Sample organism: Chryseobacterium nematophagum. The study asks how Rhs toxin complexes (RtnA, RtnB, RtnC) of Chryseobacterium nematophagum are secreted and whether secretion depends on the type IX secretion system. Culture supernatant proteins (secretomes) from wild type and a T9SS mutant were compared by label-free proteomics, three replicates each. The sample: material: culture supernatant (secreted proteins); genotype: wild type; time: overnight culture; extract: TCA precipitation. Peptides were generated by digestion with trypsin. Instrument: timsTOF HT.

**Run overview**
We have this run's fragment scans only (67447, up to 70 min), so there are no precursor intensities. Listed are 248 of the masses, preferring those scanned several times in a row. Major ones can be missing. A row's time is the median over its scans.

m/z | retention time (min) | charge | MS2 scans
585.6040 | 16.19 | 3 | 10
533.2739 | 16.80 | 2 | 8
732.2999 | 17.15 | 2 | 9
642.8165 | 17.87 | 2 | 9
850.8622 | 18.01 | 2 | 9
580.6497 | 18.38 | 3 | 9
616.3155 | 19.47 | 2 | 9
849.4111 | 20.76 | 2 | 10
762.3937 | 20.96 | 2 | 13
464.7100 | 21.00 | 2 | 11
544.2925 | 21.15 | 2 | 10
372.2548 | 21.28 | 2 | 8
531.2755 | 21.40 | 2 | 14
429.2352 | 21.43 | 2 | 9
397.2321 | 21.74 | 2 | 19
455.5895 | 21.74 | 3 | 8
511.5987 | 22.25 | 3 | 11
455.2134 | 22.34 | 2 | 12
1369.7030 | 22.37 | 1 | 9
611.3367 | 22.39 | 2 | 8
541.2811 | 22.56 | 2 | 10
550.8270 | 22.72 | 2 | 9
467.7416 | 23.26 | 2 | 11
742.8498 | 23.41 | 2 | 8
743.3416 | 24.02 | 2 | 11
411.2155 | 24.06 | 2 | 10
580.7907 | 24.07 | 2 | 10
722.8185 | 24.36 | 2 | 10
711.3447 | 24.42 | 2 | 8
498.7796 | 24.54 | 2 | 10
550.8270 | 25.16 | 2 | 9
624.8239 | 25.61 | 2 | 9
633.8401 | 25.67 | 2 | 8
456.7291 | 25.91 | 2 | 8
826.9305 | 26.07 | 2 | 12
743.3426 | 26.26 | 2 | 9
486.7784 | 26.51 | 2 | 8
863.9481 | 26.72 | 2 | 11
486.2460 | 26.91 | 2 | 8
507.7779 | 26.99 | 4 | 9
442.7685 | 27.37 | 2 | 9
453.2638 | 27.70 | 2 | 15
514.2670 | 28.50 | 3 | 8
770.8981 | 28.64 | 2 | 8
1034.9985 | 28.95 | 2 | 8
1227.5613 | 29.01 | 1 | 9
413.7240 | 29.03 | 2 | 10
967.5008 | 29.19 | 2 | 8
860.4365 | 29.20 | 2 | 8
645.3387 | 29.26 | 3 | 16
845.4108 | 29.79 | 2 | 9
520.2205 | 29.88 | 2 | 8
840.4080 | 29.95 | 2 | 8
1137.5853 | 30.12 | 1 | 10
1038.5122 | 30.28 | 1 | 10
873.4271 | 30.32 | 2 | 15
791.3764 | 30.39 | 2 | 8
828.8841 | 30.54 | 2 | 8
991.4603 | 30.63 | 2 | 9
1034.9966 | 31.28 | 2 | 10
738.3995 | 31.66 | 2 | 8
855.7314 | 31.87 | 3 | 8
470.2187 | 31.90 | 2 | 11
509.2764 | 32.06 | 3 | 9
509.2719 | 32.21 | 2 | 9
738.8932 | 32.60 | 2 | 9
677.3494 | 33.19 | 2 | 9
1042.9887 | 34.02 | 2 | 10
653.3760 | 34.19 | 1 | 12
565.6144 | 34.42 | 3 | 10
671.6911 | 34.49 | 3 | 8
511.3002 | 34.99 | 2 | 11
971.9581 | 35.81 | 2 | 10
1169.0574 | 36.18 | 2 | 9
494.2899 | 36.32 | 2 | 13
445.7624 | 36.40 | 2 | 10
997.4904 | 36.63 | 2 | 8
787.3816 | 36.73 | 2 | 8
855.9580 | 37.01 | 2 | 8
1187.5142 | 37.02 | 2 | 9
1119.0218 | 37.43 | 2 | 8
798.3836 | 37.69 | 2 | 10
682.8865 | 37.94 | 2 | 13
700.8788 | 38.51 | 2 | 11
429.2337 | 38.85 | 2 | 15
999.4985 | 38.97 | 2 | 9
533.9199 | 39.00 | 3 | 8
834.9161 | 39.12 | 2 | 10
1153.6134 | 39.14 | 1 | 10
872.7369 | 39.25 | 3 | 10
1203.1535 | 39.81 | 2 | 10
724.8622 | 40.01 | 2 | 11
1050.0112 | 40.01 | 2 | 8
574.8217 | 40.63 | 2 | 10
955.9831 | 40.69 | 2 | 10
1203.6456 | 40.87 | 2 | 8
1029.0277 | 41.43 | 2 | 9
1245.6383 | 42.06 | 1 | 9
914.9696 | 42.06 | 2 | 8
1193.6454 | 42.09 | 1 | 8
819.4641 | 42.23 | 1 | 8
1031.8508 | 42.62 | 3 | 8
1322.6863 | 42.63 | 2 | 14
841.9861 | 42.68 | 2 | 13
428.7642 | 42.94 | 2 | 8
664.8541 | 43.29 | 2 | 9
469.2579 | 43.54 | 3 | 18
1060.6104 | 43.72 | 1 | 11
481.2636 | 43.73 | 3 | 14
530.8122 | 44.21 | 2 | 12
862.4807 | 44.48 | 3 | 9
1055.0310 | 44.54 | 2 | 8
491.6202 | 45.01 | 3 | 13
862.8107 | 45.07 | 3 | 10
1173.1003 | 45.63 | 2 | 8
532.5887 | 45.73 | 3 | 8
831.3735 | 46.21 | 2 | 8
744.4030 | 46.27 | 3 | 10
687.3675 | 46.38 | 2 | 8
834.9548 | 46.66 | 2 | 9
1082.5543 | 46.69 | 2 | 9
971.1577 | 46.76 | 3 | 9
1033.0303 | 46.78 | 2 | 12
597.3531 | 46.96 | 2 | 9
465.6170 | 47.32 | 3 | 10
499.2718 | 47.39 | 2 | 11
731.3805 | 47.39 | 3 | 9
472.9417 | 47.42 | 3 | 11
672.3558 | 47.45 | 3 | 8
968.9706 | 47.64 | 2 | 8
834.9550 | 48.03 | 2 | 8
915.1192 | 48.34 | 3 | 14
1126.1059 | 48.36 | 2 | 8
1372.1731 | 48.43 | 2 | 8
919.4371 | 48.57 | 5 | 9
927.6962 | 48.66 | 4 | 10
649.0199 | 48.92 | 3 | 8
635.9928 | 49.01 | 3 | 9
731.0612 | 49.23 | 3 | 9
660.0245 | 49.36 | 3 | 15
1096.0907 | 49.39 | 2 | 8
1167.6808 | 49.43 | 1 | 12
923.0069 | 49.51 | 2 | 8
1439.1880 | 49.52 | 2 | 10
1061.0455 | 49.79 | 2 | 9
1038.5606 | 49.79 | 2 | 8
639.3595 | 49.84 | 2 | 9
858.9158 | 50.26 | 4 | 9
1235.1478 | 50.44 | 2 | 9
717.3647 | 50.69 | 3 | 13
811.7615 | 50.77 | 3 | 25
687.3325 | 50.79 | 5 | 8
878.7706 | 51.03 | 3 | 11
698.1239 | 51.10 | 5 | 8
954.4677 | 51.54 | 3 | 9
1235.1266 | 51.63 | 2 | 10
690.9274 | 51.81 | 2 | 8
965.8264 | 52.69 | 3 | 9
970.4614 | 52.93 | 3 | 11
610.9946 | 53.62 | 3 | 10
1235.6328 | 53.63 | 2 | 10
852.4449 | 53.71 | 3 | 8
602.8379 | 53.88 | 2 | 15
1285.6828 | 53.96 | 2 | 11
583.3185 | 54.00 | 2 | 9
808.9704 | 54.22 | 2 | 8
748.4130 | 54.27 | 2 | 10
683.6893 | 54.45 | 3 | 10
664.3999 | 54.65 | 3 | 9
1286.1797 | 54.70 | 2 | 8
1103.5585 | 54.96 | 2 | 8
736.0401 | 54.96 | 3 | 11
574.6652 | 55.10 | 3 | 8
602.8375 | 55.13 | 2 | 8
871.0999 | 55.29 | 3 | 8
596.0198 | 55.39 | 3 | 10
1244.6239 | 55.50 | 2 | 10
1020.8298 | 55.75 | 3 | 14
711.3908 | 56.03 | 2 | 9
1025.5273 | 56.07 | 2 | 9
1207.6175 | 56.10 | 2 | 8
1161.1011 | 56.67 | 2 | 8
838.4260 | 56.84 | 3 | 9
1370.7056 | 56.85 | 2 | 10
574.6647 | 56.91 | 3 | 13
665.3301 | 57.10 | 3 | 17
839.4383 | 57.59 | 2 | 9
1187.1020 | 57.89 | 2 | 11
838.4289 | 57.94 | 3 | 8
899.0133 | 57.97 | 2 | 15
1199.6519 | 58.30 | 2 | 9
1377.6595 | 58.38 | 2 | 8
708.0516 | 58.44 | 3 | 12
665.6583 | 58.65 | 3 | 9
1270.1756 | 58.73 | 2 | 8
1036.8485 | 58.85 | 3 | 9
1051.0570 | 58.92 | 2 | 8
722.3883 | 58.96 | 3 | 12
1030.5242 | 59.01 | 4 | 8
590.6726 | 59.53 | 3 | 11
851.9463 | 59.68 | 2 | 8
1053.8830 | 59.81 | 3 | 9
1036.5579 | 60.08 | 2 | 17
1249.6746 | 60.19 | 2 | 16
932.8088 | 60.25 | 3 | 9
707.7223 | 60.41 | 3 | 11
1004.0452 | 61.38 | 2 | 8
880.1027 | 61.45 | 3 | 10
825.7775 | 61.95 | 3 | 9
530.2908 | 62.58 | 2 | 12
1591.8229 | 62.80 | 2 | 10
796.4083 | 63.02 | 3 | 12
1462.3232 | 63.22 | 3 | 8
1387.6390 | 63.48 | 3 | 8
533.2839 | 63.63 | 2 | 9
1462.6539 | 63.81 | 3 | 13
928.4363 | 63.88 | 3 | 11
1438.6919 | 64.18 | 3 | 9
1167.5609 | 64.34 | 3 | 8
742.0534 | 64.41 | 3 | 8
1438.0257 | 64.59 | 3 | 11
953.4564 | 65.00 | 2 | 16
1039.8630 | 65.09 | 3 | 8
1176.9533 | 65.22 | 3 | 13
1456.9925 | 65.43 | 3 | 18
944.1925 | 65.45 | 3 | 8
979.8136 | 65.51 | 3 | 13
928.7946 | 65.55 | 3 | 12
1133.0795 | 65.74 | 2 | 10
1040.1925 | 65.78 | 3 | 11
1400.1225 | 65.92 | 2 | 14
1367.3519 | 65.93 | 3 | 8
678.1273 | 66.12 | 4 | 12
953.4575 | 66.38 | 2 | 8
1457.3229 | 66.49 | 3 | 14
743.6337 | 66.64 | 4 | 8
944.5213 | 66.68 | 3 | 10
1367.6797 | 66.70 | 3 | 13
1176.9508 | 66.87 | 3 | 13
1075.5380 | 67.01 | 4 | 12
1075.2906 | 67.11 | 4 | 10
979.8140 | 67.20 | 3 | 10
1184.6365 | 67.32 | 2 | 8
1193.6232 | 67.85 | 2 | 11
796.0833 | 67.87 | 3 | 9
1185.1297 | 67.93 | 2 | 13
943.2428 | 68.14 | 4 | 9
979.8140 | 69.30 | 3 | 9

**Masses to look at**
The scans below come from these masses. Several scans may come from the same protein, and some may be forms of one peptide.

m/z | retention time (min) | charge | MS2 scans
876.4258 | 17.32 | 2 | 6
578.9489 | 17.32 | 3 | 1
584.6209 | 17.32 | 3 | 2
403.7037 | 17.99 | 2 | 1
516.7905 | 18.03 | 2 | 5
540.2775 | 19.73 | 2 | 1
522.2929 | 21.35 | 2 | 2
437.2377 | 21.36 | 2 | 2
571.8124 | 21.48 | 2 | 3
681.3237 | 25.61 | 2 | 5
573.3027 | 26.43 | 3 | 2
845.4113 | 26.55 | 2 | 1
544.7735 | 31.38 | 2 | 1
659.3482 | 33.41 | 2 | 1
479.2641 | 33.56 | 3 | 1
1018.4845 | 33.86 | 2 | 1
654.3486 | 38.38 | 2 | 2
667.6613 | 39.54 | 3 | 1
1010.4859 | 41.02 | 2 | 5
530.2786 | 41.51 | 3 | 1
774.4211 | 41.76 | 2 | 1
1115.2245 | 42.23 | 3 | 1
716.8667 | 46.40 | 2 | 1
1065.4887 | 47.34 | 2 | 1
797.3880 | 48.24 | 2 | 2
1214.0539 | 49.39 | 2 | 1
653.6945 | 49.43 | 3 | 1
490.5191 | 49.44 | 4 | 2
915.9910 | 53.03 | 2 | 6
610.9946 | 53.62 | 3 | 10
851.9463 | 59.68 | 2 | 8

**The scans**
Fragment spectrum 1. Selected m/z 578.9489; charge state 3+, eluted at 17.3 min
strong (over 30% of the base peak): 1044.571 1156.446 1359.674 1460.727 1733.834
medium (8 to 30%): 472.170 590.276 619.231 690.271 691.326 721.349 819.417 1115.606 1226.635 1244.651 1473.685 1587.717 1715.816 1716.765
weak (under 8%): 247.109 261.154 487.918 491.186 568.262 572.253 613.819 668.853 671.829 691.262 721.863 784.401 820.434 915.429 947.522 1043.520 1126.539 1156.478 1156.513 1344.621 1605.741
Proposed peptide: [Gln->pyro-Glu]-QYTDEAPKKTAEENK
Confidence in the match: secure, 99%
Other possibilities: -
Annotated peaks: 1460.727 (y13), 1359.674 (y12), 1044.571 (y9), 1244.651 (y11), 1115.606 (y10), 819.417 (y7), 691.326 (y6), 1226.635 (y11-H2O), 590.276 (y5), 721.863 (y13-H2O^2), 613.819 (y11-H2O^2), 247.109 (a2), 261.154 (y2), 491.186 (b4), 671.829 (y12-NH3^2), 947.522 (y8), 691.262 (b6)

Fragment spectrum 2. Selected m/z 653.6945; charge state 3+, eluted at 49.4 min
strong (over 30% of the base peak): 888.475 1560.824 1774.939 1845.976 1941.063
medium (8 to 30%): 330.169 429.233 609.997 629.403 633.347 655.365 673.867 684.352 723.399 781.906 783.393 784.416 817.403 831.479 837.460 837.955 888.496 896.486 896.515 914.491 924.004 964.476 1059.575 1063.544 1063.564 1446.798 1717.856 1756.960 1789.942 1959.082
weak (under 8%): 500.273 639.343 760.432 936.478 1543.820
Proposed peptide: IATLDVMGVLDAMPEKKK
Confidence in the match: secure, 99%
Other possibilities: -
Annotated peaks: 1774.939 (y16), 1845.976 (y17), 1560.824 (y14), 673.867 (y12^2), 831.479 (y7), 629.403 (y5), 837.955 (y15^2+i), 837.460 (y15^2), 723.399 (y13^2), 914.491 (y17-H2O^2), 429.233 (internal TLDV), 1959.082 (precursor), 1059.575 (y9), 330.169 (internal TLD), 1756.960 (y16-H2O), 783.393 (b8-H2O), 760.432 (y6)

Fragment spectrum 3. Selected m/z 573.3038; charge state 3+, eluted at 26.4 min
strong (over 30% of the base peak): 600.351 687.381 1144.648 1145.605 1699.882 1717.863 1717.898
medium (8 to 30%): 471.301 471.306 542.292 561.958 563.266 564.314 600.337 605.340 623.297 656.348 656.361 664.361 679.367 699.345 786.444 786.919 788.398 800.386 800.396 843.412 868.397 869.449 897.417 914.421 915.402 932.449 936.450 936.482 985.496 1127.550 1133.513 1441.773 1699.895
Proposed peptide: EFNGKELNVSEAKPR
Confidence in the match: probable, 90%
Other possibilities: -
Annotated peaks: 687.381 (y6), 600.351 (y5), 1441.773 (y13), 786.444 (y7), 471.301 (y4), 932.449 (b8), 664.361 (y12^2), 800.396 (b7-H2O), 914.421 (b8-H2O)

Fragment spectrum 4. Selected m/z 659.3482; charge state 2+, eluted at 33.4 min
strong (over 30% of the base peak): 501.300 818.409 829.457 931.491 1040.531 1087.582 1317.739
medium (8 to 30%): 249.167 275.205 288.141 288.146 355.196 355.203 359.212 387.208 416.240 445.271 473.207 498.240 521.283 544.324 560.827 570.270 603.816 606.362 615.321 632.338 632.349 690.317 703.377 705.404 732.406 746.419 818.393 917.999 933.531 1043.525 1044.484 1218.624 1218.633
Proposed peptide: VMGVLDAMPEKK
Confidence in the match: secure, 99%
Other possibilities: -
Annotated peaks: 931.491 (y8), 1087.582 (y10), 818.409 (y7), 501.300 (y4), 632.349 (y5), 275.205 (y2), 355.196 (internal PEK), 359.212 (a4), 288.141 (b3), 1218.624 (y11), 615.321 (b6), 387.208 (b4), 703.377 (y6)

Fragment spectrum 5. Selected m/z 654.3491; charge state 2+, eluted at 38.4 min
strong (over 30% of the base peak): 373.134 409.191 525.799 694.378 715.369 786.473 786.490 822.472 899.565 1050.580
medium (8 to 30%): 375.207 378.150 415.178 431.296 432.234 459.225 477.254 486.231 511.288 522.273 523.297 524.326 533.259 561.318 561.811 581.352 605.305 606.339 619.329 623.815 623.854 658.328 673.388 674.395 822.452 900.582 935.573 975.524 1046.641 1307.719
Proposed peptide: ADADLKTFLDAK
Confidence in the match: secure, 99%
Other possibilities: -
Annotated peaks: 694.378 (y6), 822.472 (y7), 373.134 (b4), 715.369 (b7), 1050.580 (y9), 525.799 (y9^2), 561.318 (y10^2), 486.231 (b5), 935.573 (y8), 975.524 (b9)

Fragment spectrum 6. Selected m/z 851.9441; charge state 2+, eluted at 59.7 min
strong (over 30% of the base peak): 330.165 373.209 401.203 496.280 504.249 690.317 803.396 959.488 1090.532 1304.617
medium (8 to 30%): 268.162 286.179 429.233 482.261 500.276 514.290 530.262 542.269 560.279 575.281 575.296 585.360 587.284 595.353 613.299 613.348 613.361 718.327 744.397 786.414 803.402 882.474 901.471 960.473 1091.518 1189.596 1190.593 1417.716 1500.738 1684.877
Compared with scan 2, this peptide measures about 256.19 Da lighter. Moved by the same mass: that scan's y5 to 373.209 (y3 here), y6 to 504.249 (y4 here), y7 to 575.281 (y5 here), y9 to 803.396 (y7 here), y14 to 1304.617 (y12 here).
Proposed peptide: IATLDVMGVLDAMPEK
Confidence in the match: secure, 99%
Other possibilities: -
Annotated peaks: 959.488 (y9), 373.209 (y3), 1304.617 (y12), 803.396 (y7), 1090.532 (y10), 690.317 (y6), 496.280 (b5-H2O), 401.203 (internal ATLD), 330.165 (internal TLD), 504.249 (y4), 514.290 (b5), 575.281 (y5), 429.233 (internal TLDV), 268.162 (b3-H2O), 1190.593 (y11+i), 585.360 (a6), 1500.738 (y14-H2O), 613.361 (b6), 882.474 (b9-H2O), 595.353 (b6-H2O), 1189.596 (y11), 286.179 (b3), 1417.716 (y13), 744.397 (b7)

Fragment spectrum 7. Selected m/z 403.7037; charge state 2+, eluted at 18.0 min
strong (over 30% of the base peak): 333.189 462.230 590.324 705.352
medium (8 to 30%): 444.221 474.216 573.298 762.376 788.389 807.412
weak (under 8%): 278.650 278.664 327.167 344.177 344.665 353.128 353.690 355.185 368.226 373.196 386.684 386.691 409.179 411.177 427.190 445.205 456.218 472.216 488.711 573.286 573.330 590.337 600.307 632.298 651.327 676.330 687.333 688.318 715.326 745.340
Proposed peptide: TDKETGR
Confidence in the match: secure, 99%
Other possibilities: -
Annotated peaks: 462.230 (y4), 590.324 (y5), 705.352 (y6), 333.189 (y3), 573.298 (y5-NH3), 444.221 (y4-H2O), 474.216 (b4), 344.665 (y6-NH3^2), 687.333 (y6-H2O), 456.218 (b4-H2O), 632.298 (b6), 344.177 (y6-H2O^2), 327.167 (b3-H2O), 688.318 (y6-NH3), 445.205 (y4-NH3)

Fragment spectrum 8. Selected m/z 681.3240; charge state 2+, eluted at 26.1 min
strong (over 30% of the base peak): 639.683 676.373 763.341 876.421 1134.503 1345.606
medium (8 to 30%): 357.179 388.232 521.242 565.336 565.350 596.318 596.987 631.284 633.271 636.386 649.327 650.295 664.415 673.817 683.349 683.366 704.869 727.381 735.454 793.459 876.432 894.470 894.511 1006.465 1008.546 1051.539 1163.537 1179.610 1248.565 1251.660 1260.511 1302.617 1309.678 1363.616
Proposed peptide: LNEEINQMQDK
Confidence in the match: secure, 99%
Other possibilities: -
Annotated peaks: 763.341 (y6), 1134.503 (y9), 876.421 (y7), 631.284 (y5-H2O), 357.179 (b3), 521.242 (y4), 1248.565 (y10)

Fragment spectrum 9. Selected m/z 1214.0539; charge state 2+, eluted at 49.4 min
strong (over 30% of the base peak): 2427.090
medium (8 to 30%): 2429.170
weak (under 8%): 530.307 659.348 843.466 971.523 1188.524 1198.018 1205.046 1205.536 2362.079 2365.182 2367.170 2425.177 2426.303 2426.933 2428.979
Proposed peptide: GFGFIEM[Oxidation]NDDEGQQAIEALNGR
Confidence in the match: uncertain, 60%
Other possibilities: other, uncertain, 40%
Annotated peaks: 2427.090 (precursor), 1205.536 (precursor-NH3^2), 659.348 (y6), 530.307 (y5), 971.523 (y9), 843.466 (y8), 1205.046 (precursor-H2O^2)

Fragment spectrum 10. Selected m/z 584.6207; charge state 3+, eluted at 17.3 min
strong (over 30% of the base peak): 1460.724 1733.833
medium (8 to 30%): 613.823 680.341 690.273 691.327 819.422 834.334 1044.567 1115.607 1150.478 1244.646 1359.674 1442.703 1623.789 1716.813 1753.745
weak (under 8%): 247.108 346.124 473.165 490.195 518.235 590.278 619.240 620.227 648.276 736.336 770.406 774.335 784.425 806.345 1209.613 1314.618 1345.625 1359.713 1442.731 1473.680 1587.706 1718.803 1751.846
Against scan 1, the neutral mass is about 17.02 Da heavier. Recurring here: scan 1's y5, y6, y7, y9, y10, y11, y12 and y13.
Proposed peptide: QYTDEAPKKTAEENK
Confidence in the match: secure, 99%
Other possibilities: -
Annotated peaks: 1460.724 (y13), 1359.674 (y12), 1044.567 (y9), 1115.607 (y10), 1244.646 (y11), 691.327 (y6), 680.341 (y12^2), 1442.703 (y13-H2O), 1623.789 (y14), 690.273 (b6-H2O), 819.422 (y7), 613.823 (y11-H2O^2), 590.278 (y5), 1473.680 (b13-H2O), 490.195 (b4-H2O), 619.240 (b5-H2O), 1751.846 (precursor), 1345.625 (b12-NH3), 346.124 (internal TDE)

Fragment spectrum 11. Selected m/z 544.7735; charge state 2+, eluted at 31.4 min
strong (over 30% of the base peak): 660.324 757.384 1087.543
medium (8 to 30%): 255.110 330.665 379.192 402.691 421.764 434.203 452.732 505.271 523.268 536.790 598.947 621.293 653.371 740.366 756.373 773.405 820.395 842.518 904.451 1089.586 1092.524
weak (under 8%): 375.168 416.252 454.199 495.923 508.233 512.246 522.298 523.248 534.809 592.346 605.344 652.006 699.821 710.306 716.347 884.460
Proposed peptide: SPFPEEINR
Confidence in the match: uncertain, 40%
Other possibilities: other, uncertain, 60%
Annotated peaks: 757.384 (y6), 660.324 (y5), 904.451 (y7), 740.366 (y6-NH3), 379.192 (y6^2), 330.665 (y5^2), 452.732 (y7^2)

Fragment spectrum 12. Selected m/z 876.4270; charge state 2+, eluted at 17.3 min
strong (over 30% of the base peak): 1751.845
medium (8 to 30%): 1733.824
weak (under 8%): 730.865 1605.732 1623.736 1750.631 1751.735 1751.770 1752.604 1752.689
Proposed peptide: QYTDEAPKKTAEENK
Confidence in the match: uncertain, 60%
Other possibilities: other, uncertain, 40%
Annotated peaks: 1751.845 (precursor), 1605.732 (b14), 730.865 (y13^2)

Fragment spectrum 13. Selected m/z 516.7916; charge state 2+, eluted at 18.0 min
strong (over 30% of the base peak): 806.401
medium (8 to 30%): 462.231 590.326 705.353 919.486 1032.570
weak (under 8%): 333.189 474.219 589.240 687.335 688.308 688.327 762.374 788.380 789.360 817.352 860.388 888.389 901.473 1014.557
Against scan 7, this peptide measures about 226.18 Da heavier. Recurring here: that scan's y3, y4, y5 and y6.
Proposed peptide: IITDKETGR
Confidence in the match: secure, 99%
Other possibilities: -
Annotated peaks: 806.401 (y7), 1032.570 (precursor), 919.486 (y8), 590.326 (y5), 705.353 (y6), 462.231 (y4), 901.473 (y8-H2O), 333.189 (y3), 474.219 (internal TDKE), 688.327 (y6-NH3)

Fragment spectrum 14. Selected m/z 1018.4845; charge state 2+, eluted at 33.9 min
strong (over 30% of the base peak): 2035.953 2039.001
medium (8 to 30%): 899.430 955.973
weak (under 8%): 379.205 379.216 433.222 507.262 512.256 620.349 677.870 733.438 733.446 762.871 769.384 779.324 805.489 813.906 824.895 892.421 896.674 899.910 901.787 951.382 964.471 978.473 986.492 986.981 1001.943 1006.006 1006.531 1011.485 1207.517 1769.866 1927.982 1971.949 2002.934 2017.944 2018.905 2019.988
Proposed peptide: unassigned

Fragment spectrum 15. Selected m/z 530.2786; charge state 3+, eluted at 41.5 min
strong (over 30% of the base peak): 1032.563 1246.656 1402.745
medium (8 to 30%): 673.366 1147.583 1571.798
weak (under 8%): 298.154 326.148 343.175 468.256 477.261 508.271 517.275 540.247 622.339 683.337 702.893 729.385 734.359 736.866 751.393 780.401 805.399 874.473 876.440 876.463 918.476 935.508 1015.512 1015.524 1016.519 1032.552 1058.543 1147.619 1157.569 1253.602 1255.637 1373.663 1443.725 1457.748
Proposed peptide: WGVVDPLAEQYRR
Confidence in the match: secure, 99%
Other possibilities: -
Annotated peaks: 1032.563 (y8), 1402.745 (y12), 1246.656 (y10), 1147.583 (y9), 673.366 (y11^2), 805.399 (y6-NH3), 508.271 (y8-NH3^2), 622.339 (y4), 734.359 (y5-NH3), 918.476 (y7-NH3), 751.393 (y5), 468.256 (y7^2), 935.508 (y7), 1015.524 (y8-NH3), 343.175 (b3), 477.261 (y3-NH3)

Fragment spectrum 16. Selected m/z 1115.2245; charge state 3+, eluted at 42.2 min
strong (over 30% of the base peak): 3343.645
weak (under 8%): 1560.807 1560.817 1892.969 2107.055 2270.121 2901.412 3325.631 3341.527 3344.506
Proposed peptide: LNNTGTTLMQYSQPSFPGTHTAPVTGATPTPR
Confidence in the match: uncertain, 60%
Other possibilities: other, uncertain, 40%
Annotated peaks: 3343.645 (precursor), 1560.817 (y16), 2270.121 (y22), 2901.412 (y28), 2107.055 (y21)

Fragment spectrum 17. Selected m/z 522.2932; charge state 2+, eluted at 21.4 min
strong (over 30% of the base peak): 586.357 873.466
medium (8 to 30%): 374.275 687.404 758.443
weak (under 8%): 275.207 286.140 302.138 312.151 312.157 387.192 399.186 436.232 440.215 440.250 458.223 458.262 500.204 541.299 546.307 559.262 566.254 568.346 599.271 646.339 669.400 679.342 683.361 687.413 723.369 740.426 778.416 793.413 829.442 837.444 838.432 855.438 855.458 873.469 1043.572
Proposed peptide: GIDATPDVKK
Confidence in the match: secure, 99%
Other possibilities: -
Annotated peaks: 873.466 (y8), 586.357 (y5), 758.443 (y7), 687.404 (y6), 374.275 (y3), 740.426 (y7-H2O), 440.250 (internal PDVK), 855.458 (y8-H2O), 1043.572 (precursor), 286.140 (b3), 458.223 (b5), 275.207 (y2), 312.157 (internal PDV), 669.400 (y6-H2O), 440.215 (b5-H2O), 568.346 (y5-H2O)

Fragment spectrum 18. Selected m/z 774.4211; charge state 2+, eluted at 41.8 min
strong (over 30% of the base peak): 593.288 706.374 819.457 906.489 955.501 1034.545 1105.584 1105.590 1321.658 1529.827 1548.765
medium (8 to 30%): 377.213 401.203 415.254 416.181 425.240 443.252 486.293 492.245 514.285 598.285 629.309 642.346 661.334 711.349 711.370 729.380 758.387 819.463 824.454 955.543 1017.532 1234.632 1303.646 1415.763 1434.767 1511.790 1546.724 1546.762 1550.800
Proposed peptide: IISEAQSLLTDTTR
Confidence in the match: secure, 99%
Other possibilities: -
Annotated peaks: 706.374 (y6), 906.489 (y8), 1034.545 (y9), 1321.658 (y12), 593.288 (y5), 819.457 (y7), 1105.584 (y10), 1303.646 (y12-H2O), 514.285 (b5), 377.213 (y3), 492.245 (y4), 642.346 (b6), 1234.632 (y11), 661.334 (y12^2), 729.380 (b7), 416.181 (internal SEAQ), 711.370 (b7-H2O), 824.454 (b8-H2O), 401.203 (internal ISEA), 425.240 (b4-H2O), 1434.767 (y13), 443.252 (b4), 486.293 (a5), 955.543 (b9), 415.254 (a4), 1017.532 (y9-NH3)

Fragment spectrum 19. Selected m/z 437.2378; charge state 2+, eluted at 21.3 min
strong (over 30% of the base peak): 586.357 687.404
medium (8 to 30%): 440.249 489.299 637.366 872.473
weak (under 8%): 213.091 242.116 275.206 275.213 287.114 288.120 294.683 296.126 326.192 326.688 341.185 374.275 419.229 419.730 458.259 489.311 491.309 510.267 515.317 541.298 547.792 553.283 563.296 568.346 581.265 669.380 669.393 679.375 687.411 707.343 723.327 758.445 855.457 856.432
Compared with scan 17, this peptide measures about 170.11 Da lighter. Shared peaks include scan 17's y2, y3, y5, y6 and y7. Shifted by that mass: that scan's b5 to 288.120 (b3 here).
Proposed peptide: DATPDVKK
Confidence in the match: secure, 99%
Other possibilities: -
Annotated peaks: 586.357 (y5), 687.404 (y6), 489.299 (y4), 440.249 (internal PDVK), 374.275 (y3), 669.393 (y6-H2O), 288.120 (b3), 568.346 (y5-H2O), 758.445 (y7), 581.265 (b6-H2O), 275.206 (y2)

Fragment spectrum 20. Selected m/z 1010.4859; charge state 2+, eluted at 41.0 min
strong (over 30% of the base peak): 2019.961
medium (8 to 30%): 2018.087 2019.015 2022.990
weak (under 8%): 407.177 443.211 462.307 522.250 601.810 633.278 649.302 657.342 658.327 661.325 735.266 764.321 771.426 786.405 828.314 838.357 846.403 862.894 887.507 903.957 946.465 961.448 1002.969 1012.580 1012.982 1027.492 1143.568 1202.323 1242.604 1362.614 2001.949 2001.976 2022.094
Proposed peptide: EAELSKLNEEIN[Deamidated]QMQDK
Confidence in the match: uncertain, 60%
Other possibilities: EAELSKLNEEINQMQ[Deamidated]DK, outside chance, 10%; EAELSKLNEEINQ[Deamidated]MQDK, outside chance, 10%; other, outside chance, 20%
Too few site-determining ions to place the modification firmly.
Annotated peaks for the first candidate: 2019.961 (precursor), 764.321 (y6), 771.426 (b7), 443.211 (b4), 649.302 (y5), 1362.614 (y11), 1143.568 (b10)

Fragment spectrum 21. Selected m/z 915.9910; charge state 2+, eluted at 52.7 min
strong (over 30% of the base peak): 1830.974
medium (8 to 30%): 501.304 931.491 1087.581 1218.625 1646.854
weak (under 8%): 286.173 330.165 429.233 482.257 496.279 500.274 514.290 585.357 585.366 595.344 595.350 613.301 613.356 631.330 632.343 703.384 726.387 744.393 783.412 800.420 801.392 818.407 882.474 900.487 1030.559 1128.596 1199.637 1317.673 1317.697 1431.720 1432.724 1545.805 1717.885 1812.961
Relative to scan 6, this peptide measures about 128.09 Da heavier. Recurring here: scan 6's b3, b5, b6 and b7. Shifted by that mass: scan 6's y3 to 501.304 (y4 here), y4 to 632.343 (y5 here), y5 to 703.384 (y6 here), y6 to 818.407 (y7 here), y7 to 931.491 (y8 here).
Proposed peptide: IATLDVMGVLDAMPEKK
Confidence in the match: secure, 99%
Other possibilities: -
Annotated peaks: 1830.974 (precursor), 1087.581 (y10), 501.304 (y4), 1218.625 (y11), 931.491 (y8), 1646.854 (y15), 514.290 (b5), 613.356 (b6), 703.384 (y6), 818.407 (y7), 1432.724 (y13), 744.393 (b7), 1545.805 (y14), 1030.559 (y9), 496.279 (b5-H2O), 1717.885 (y16), 726.387 (b7-H2O), 632.343 (y5), 330.165 (internal TLD), 286.173 (b3), 595.344 (b6-H2O), 783.412 (b8-H2O), 900.487 (b9), 1317.697 (y12), 1199.637 (b12), 1128.596 (b11), 429.233 (internal TLDV), 882.474 (b9-H2O), 585.357 (a6)

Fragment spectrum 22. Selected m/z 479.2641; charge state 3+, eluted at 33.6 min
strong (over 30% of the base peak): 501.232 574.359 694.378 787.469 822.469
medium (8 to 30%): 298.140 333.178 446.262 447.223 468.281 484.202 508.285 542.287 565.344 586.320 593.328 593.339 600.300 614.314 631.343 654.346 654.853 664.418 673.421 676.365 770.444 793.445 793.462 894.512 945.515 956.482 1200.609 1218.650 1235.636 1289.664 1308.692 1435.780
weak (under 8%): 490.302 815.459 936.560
Compared with scan 5, this peptide measures about 128.09 Da heavier. The peaks in common include scan 5's y6 and y7. Moved by the same mass: that scan's b4 to 501.232 (b5 here), b5 to 614.314 (b6 here).
Proposed peptide: KADADLKTFLDAK
Confidence in the match: secure, 99%
Other possibilities: -
Annotated peaks: 694.378 (y6), 501.232 (b5), 822.469 (y7), 614.314 (b6), 484.202 (b5-NH3), 586.320 (a6), 1289.664 (b12), 593.328 (y5), 676.365 (y6-H2O), 654.853 (y12^2+i), 333.178 (y3), 468.281 (y8^2), 1435.780 (precursor), 1200.609 (b11-H2O), 447.223 (internal FLDA), 446.262 (y4), 1218.650 (b11), 654.346 (y12^2), 298.140 (b3-NH3), 490.302 (internal LKTF)
Probable second peptide in the scan: KEHLVEATNTEVKVYR [z=4] - 508.285 (b4), 565.344 (y4), 664.418 (y5), 793.462 (y6)

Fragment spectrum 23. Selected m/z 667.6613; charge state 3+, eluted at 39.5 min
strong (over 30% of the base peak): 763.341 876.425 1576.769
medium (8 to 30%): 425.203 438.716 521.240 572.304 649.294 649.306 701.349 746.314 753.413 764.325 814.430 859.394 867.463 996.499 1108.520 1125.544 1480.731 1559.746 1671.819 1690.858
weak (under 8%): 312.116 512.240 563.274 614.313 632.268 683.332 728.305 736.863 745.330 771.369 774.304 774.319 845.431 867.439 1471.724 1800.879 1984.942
Proposed peptide: EAE[Dehydrated]LSKLNEEINQMQDK
Confidence in the match: uncertain, 40%
Other possibilities: E[Dehydrated]AELSKLNEEINQMQDK, outside chance, 35%; EAELSKLNE[Dehydrated]EINQMQDK, outside chance, 5%; EAELSKLNEE[Dehydrated]INQMQDK, outside chance, 5%; other, outside chance, 15%
Too few site-determining ions to place the modification firmly.
Annotated peaks for the first candidate: 763.341 (y6), 1576.769 (y13), 876.425 (y7), 1125.544 (b10), 996.499 (b9), 521.240 (y4), 1559.746 (y13-NH3), 649.294 (y5), 1480.731 (b13), 867.463 (b8), 746.314 (y6-NH3), 859.394 (y7-NH3), 425.203 (b4), 438.716 (y7^2), 1108.520 (b10-NH3), 753.413 (b7), 312.116 (b3), 563.274 (b10^2), 1471.724 (y12-H2O), 512.240 (b5), 632.268 (y5-NH3), 745.330 (y6-H2O), 845.431 (y14^2), 1800.879 (y15), 736.863 (y12-NH3^2)

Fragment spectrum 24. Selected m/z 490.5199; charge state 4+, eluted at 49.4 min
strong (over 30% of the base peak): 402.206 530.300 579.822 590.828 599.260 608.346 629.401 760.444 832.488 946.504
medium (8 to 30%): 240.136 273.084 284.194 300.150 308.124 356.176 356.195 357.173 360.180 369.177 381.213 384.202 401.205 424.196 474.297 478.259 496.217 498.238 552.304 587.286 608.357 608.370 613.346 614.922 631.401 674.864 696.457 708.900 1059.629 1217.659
Relative to scan 21, this peptide measures about 128.08 Da heavier. Moved by the same mass: that scan's y4 to 629.401 (y5 here), y5 to 760.444 (y6 here), y7 to 946.504 (y8 here).
Proposed peptide: IATLDVMGVLDAMPEKKK
Confidence in the match: probable, 90%
Other possibilities: -
Annotated peaks: 629.401 (y5), 946.504 (y8), 530.300 (y9^2), 608.346 (y11^2), 760.444 (y6), 401.205 (internal ATLD)

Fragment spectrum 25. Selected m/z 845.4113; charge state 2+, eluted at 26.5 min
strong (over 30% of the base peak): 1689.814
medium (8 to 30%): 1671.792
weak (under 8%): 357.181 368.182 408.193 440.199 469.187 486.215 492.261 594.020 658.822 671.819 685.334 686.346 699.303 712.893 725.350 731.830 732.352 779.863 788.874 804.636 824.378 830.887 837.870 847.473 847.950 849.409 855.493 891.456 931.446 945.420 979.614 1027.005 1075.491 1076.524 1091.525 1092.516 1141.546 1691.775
Proposed peptide: LNEEINQMQ[Deamidated]DKAQK
Confidence in the match: outside chance, 30%
Other possibilities: LNEEINQMQDKAQ[Deamidated]K, outside chance, 25%; other, uncertain, 45%
Too few site-determining ions to place the modification firmly.
Annotated peaks for the first candidate: 849.409 (y7), 788.874 (y13^2), 779.863 (y13-H2O^2), 486.215 (b4), 1091.525 (y9), 469.187 (b4-NH3), 357.181 (b3), 658.822 (y11-NH3^2), 824.378 (b7-NH3)

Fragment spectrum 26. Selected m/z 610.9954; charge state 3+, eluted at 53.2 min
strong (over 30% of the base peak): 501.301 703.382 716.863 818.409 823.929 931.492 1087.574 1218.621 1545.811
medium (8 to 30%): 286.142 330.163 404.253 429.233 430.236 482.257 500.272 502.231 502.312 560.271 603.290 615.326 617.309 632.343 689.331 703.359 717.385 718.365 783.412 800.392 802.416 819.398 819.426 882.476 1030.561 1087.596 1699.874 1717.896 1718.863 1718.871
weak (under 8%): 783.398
Same neutral mass as scan 21, in a different charge state and at about the same time. Recurring here: scan 21's y6, y7, y8, y9, y10, y11, y14 and y16.
Proposed peptide: IATLDVMGVLDAMPEKK
Confidence in the match: secure, 99%
Other possibilities: -
Annotated peaks: 931.492 (y8), 818.409 (y7), 1218.621 (y11), 1087.574 (y10), 703.382 (y6), 823.929 (y15^2), 501.301 (y4), 716.863 (y13^2), 1545.811 (y14), 330.163 (internal TLD), 1717.896 (y16), 882.476 (b9-H2O), 632.343 (y5), 1699.874 (y16-H2O), 783.412 (b8-H2O), 800.392 (y7-H2O), 404.253 (y3), 1030.561 (y9), 429.233 (internal TLDV)

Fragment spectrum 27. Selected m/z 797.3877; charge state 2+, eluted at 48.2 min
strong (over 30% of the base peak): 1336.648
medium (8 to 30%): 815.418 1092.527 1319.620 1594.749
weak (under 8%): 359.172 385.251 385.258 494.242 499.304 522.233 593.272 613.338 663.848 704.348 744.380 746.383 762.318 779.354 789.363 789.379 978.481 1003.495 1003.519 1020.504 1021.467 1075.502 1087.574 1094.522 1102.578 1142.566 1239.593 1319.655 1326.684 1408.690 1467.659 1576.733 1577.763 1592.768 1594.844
Proposed peptide: WAPFNYAMNNPIR
Confidence in the match: secure, 99%
Other possibilities: -
Annotated peaks: 1336.648 (y11), 815.418 (y7), 1092.527 (y9), 1319.620 (y11-NH3), 978.481 (y8), 744.380 (y6), 1239.593 (y10), 593.272 (internal PFNYA), 704.348 (y12^2), 359.172 (internal PFN), 385.258 (y3), 499.304 (y4), 779.354 (b6), 613.338 (y5), 522.233 (internal PFNY), 762.318 (b6-NH3), 1075.502 (y9-NH3)

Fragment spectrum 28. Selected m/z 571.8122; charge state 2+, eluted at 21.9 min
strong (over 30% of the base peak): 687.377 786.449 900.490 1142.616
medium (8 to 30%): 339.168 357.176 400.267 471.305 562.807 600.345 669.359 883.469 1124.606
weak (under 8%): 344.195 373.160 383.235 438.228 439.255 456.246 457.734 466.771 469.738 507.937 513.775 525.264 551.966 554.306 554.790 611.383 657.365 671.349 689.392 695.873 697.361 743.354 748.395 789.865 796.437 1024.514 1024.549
Compared with scan 3, the neutral mass is about 575.28 Da lighter. The peaks in common include that scan's y4, y5, y6 and y7. Moved by the same mass: that scan's b8 to 357.176 (b3 here).
Proposed peptide: ELNVSEAKPR
Confidence in the match: secure, 99%
Other possibilities: -
Annotated peaks: 687.377 (y6), 900.490 (y8), 1142.616 (precursor), 786.449 (y7), 471.305 (y4), 600.345 (y5), 339.168 (b3-H2O), 357.176 (b3), 883.469 (y8-NH3), 669.359 (y6-H2O), 562.807 (precursor-H2O^2), 400.267 (y3), 525.264 (b5-H2O), 344.195 (y6^2), 383.235 (y3-NH3), 456.246 (b4), 743.354 (b7), 438.228 (b4-H2O)

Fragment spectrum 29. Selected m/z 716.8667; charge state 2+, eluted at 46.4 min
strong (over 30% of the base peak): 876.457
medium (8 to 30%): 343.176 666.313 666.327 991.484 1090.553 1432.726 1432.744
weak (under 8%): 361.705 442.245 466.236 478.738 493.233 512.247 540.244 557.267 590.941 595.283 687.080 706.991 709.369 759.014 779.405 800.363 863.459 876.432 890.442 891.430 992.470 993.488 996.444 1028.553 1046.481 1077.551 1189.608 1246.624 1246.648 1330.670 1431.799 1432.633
Relative to scan 15, the neutral mass is about 156.10 Da lighter. The peaks in common include scan 15's b3. Moved by the same mass: scan 15's y4 to 466.236 (y3 here), y5 to 595.283 (y4 here), y7 to 779.405 (y6 here), y8 to 876.457 (y7 here), y9 to 991.484 (y8 here).
Proposed peptide: WGVVDPLAEQYR
Confidence in the match: secure, 99%
Other possibilities: -
Annotated peaks: 876.457 (y7), 991.484 (y8), 1090.553 (y9), 343.176 (b3), 1432.726 (precursor), 666.327 (y5), 779.405 (y6), 595.283 (y4), 557.267 (b5), 1246.648 (y11), 442.245 (b4), 466.236 (y3)

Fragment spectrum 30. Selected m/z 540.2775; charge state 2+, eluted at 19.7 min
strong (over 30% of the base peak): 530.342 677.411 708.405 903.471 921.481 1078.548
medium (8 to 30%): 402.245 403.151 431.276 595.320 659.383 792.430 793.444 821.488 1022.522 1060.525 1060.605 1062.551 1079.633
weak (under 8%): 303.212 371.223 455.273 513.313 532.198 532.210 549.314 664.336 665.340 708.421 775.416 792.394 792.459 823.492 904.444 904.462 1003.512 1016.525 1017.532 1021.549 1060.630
Proposed peptide: GTEDFVQRK
Confidence in the match: secure, 99%
Other possibilities: -
Annotated peaks: 921.481 (y7), 677.411 (y5), 530.342 (y4), 903.471 (y7-H2O), 792.430 (y6), 431.276 (y3), 1022.522 (y8), 403.151 (b4), 904.444 (y7-NH3), 513.313 (y4-NH3), 303.212 (y2), 532.198 (b5-H2O), 775.416 (y6-NH3)

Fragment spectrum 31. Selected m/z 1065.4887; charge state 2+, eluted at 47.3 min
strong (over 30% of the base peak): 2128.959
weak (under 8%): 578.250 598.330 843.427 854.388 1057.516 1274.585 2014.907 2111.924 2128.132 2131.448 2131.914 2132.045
Proposed peptide: DKGYDYIMDANSSAFIYR via the M+1 peak
Confidence in the match: uncertain, 55%
Other possibilities: other, uncertain, 45%
Annotated peaks: 2128.959 (precursor), 843.427 (y7), 1274.585 (y11), 598.330 (y4)

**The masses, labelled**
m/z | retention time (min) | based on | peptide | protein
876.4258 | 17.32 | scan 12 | QYTDEAPKKTAEENK (uncertain) | OmpH family outer membrane protein (A0A3M7LE65), if the peptide is right
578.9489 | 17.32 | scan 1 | [Gln->pyro-Glu]-QYTDEAPKKTAEENK | OmpH family outer membrane protein (A0A3M7LE65)
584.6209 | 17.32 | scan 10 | QYTDEAPKKTAEENK | OmpH family outer membrane protein (A0A3M7LE65)
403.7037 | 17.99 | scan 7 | TDKETGR | RNA-binding protein (A0A3M7TI25)
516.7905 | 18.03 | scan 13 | IITDKETGR | RNA-binding protein (A0A3M7TI25)
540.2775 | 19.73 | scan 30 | GTEDFVQRK | RHS repeat-associated core domain-containing protein (A0A3M7LE95)
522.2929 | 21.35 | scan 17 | GIDATPDVKK | OmpH family outer membrane protein (A0A3M7LE65)
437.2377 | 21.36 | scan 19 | DATPDVKK | OmpH family outer membrane protein (A0A3M7LE65)
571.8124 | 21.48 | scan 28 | ELNVSEAKPR | RNA-binding protein (A0A3M7TI25)
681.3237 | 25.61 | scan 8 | LNEEINQMQDK | OmpH family outer membrane protein (A0A3M7LE65)
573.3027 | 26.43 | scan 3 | EFNGKELNVSEAKPR | RNA-binding protein (A0A3M7TI25)
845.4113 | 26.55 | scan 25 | LNEEINQMQ[Deamidated]DKAQK (only a guess) | OmpH family outer membrane protein (A0A3M7LE65), if the peptide is right
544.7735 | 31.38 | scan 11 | SPFPEEINR (only a guess) | UDP-N-acetylglucosamine 2-epimerase (non-hydrolyzing) (A0A3M7LBQ0), if the peptide is right
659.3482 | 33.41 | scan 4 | VMGVLDAMPEKK | OmpH family outer membrane protein (A0A3M7LE65)
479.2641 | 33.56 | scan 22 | KADADLKTFLDAK | OmpH family outer membrane protein (A0A3M7LE65)
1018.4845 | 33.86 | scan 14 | unknown | -
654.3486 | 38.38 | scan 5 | ADADLKTFLDAK | OmpH family outer membrane protein (A0A3M7LE65)
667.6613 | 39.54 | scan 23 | EAE[Dehydrated]LSKLNEEINQMQDK (site uncertain) | OmpH family outer membrane protein (A0A3M7LE65)
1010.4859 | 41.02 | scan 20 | EAELSKLNEEIN[Deamidated]QMQDK (site uncertain) | OmpH family outer membrane protein (A0A3M7LE65)
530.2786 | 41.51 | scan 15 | WGVVDPLAEQYRR | RHS repeat-associated core domain-containing protein (A0A3M7LE95)
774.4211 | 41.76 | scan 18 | IISEAQSLLTDTTR | UDP-N-acetylglucosamine 2-epimerase (non-hydrolyzing) (A0A3M7LBQ0)
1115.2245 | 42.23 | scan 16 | LNNTGTTLMQYSQPSFPGTHTAPVTGATPTPR (uncertain) | RHS repeat-associated core domain-containing protein (A0A3M7LE95), if the peptide is right
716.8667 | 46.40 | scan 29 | WGVVDPLAEQYR | RHS repeat-associated core domain-containing protein (A0A3M7LE95)
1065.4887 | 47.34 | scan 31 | DKGYDYIMDANSSAFIYR via the M+1 peak (uncertain) | OmpH family outer membrane protein (A0A3M7LE65), if the peptide is right
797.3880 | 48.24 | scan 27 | WAPFNYAMNNPIR | RHS repeat-associated core domain-containing protein (A0A3M7LE95)
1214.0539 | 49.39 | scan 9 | GFGFIEM[Oxidation]NDDEGQQAIEALNGR (uncertain) | RNA-binding protein (A0A3M7TI25), if the peptide is right
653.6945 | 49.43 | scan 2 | IATLDVMGVLDAMPEKKK | OmpH family outer membrane protein (A0A3M7LE65)
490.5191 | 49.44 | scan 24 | IATLDVMGVLDAMPEKKK | OmpH family outer membrane protein (A0A3M7LE65)
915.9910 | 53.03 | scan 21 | IATLDVMGVLDAMPEKK | OmpH family outer membrane protein (A0A3M7LE65)
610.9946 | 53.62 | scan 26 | IATLDVMGVLDAMPEKK | OmpH family outer membrane protein (A0A3M7LE65)
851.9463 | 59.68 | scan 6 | IATLDVMGVLDAMPEK | OmpH family outer membrane protein (A0A3M7LE65)

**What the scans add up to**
- Scans 1, 2, 4, 5, 6, 8, 10, 17, 19, 20, 21, 22, 23, 24 and 26: 11 peptides of OmpH family outer membrane protein (D1631_04805, A0A3M7LE65). These scans cover residues 25-54, 71-85, 88-104 and 153-162 of its 166 residues. Scans 12, 25 and 31 may belong here too.
- Scans 3, 7, 13 and 28: 4 peptides of RNA-binding protein (D1631_10345, A0A3M7TI25). These scans cover residues 32-40 and 65-79 of its 120 residues. Scan 9 may belong here too.
- Scans 15, 27, 29 and 30: 4 peptides of RHS repeat-associated core domain-containing protein (D1632_05400, A0A3M7LE95). These scans cover residues 875-900 and 908-916 of its 1138 residues. Scan 16 may belong here too.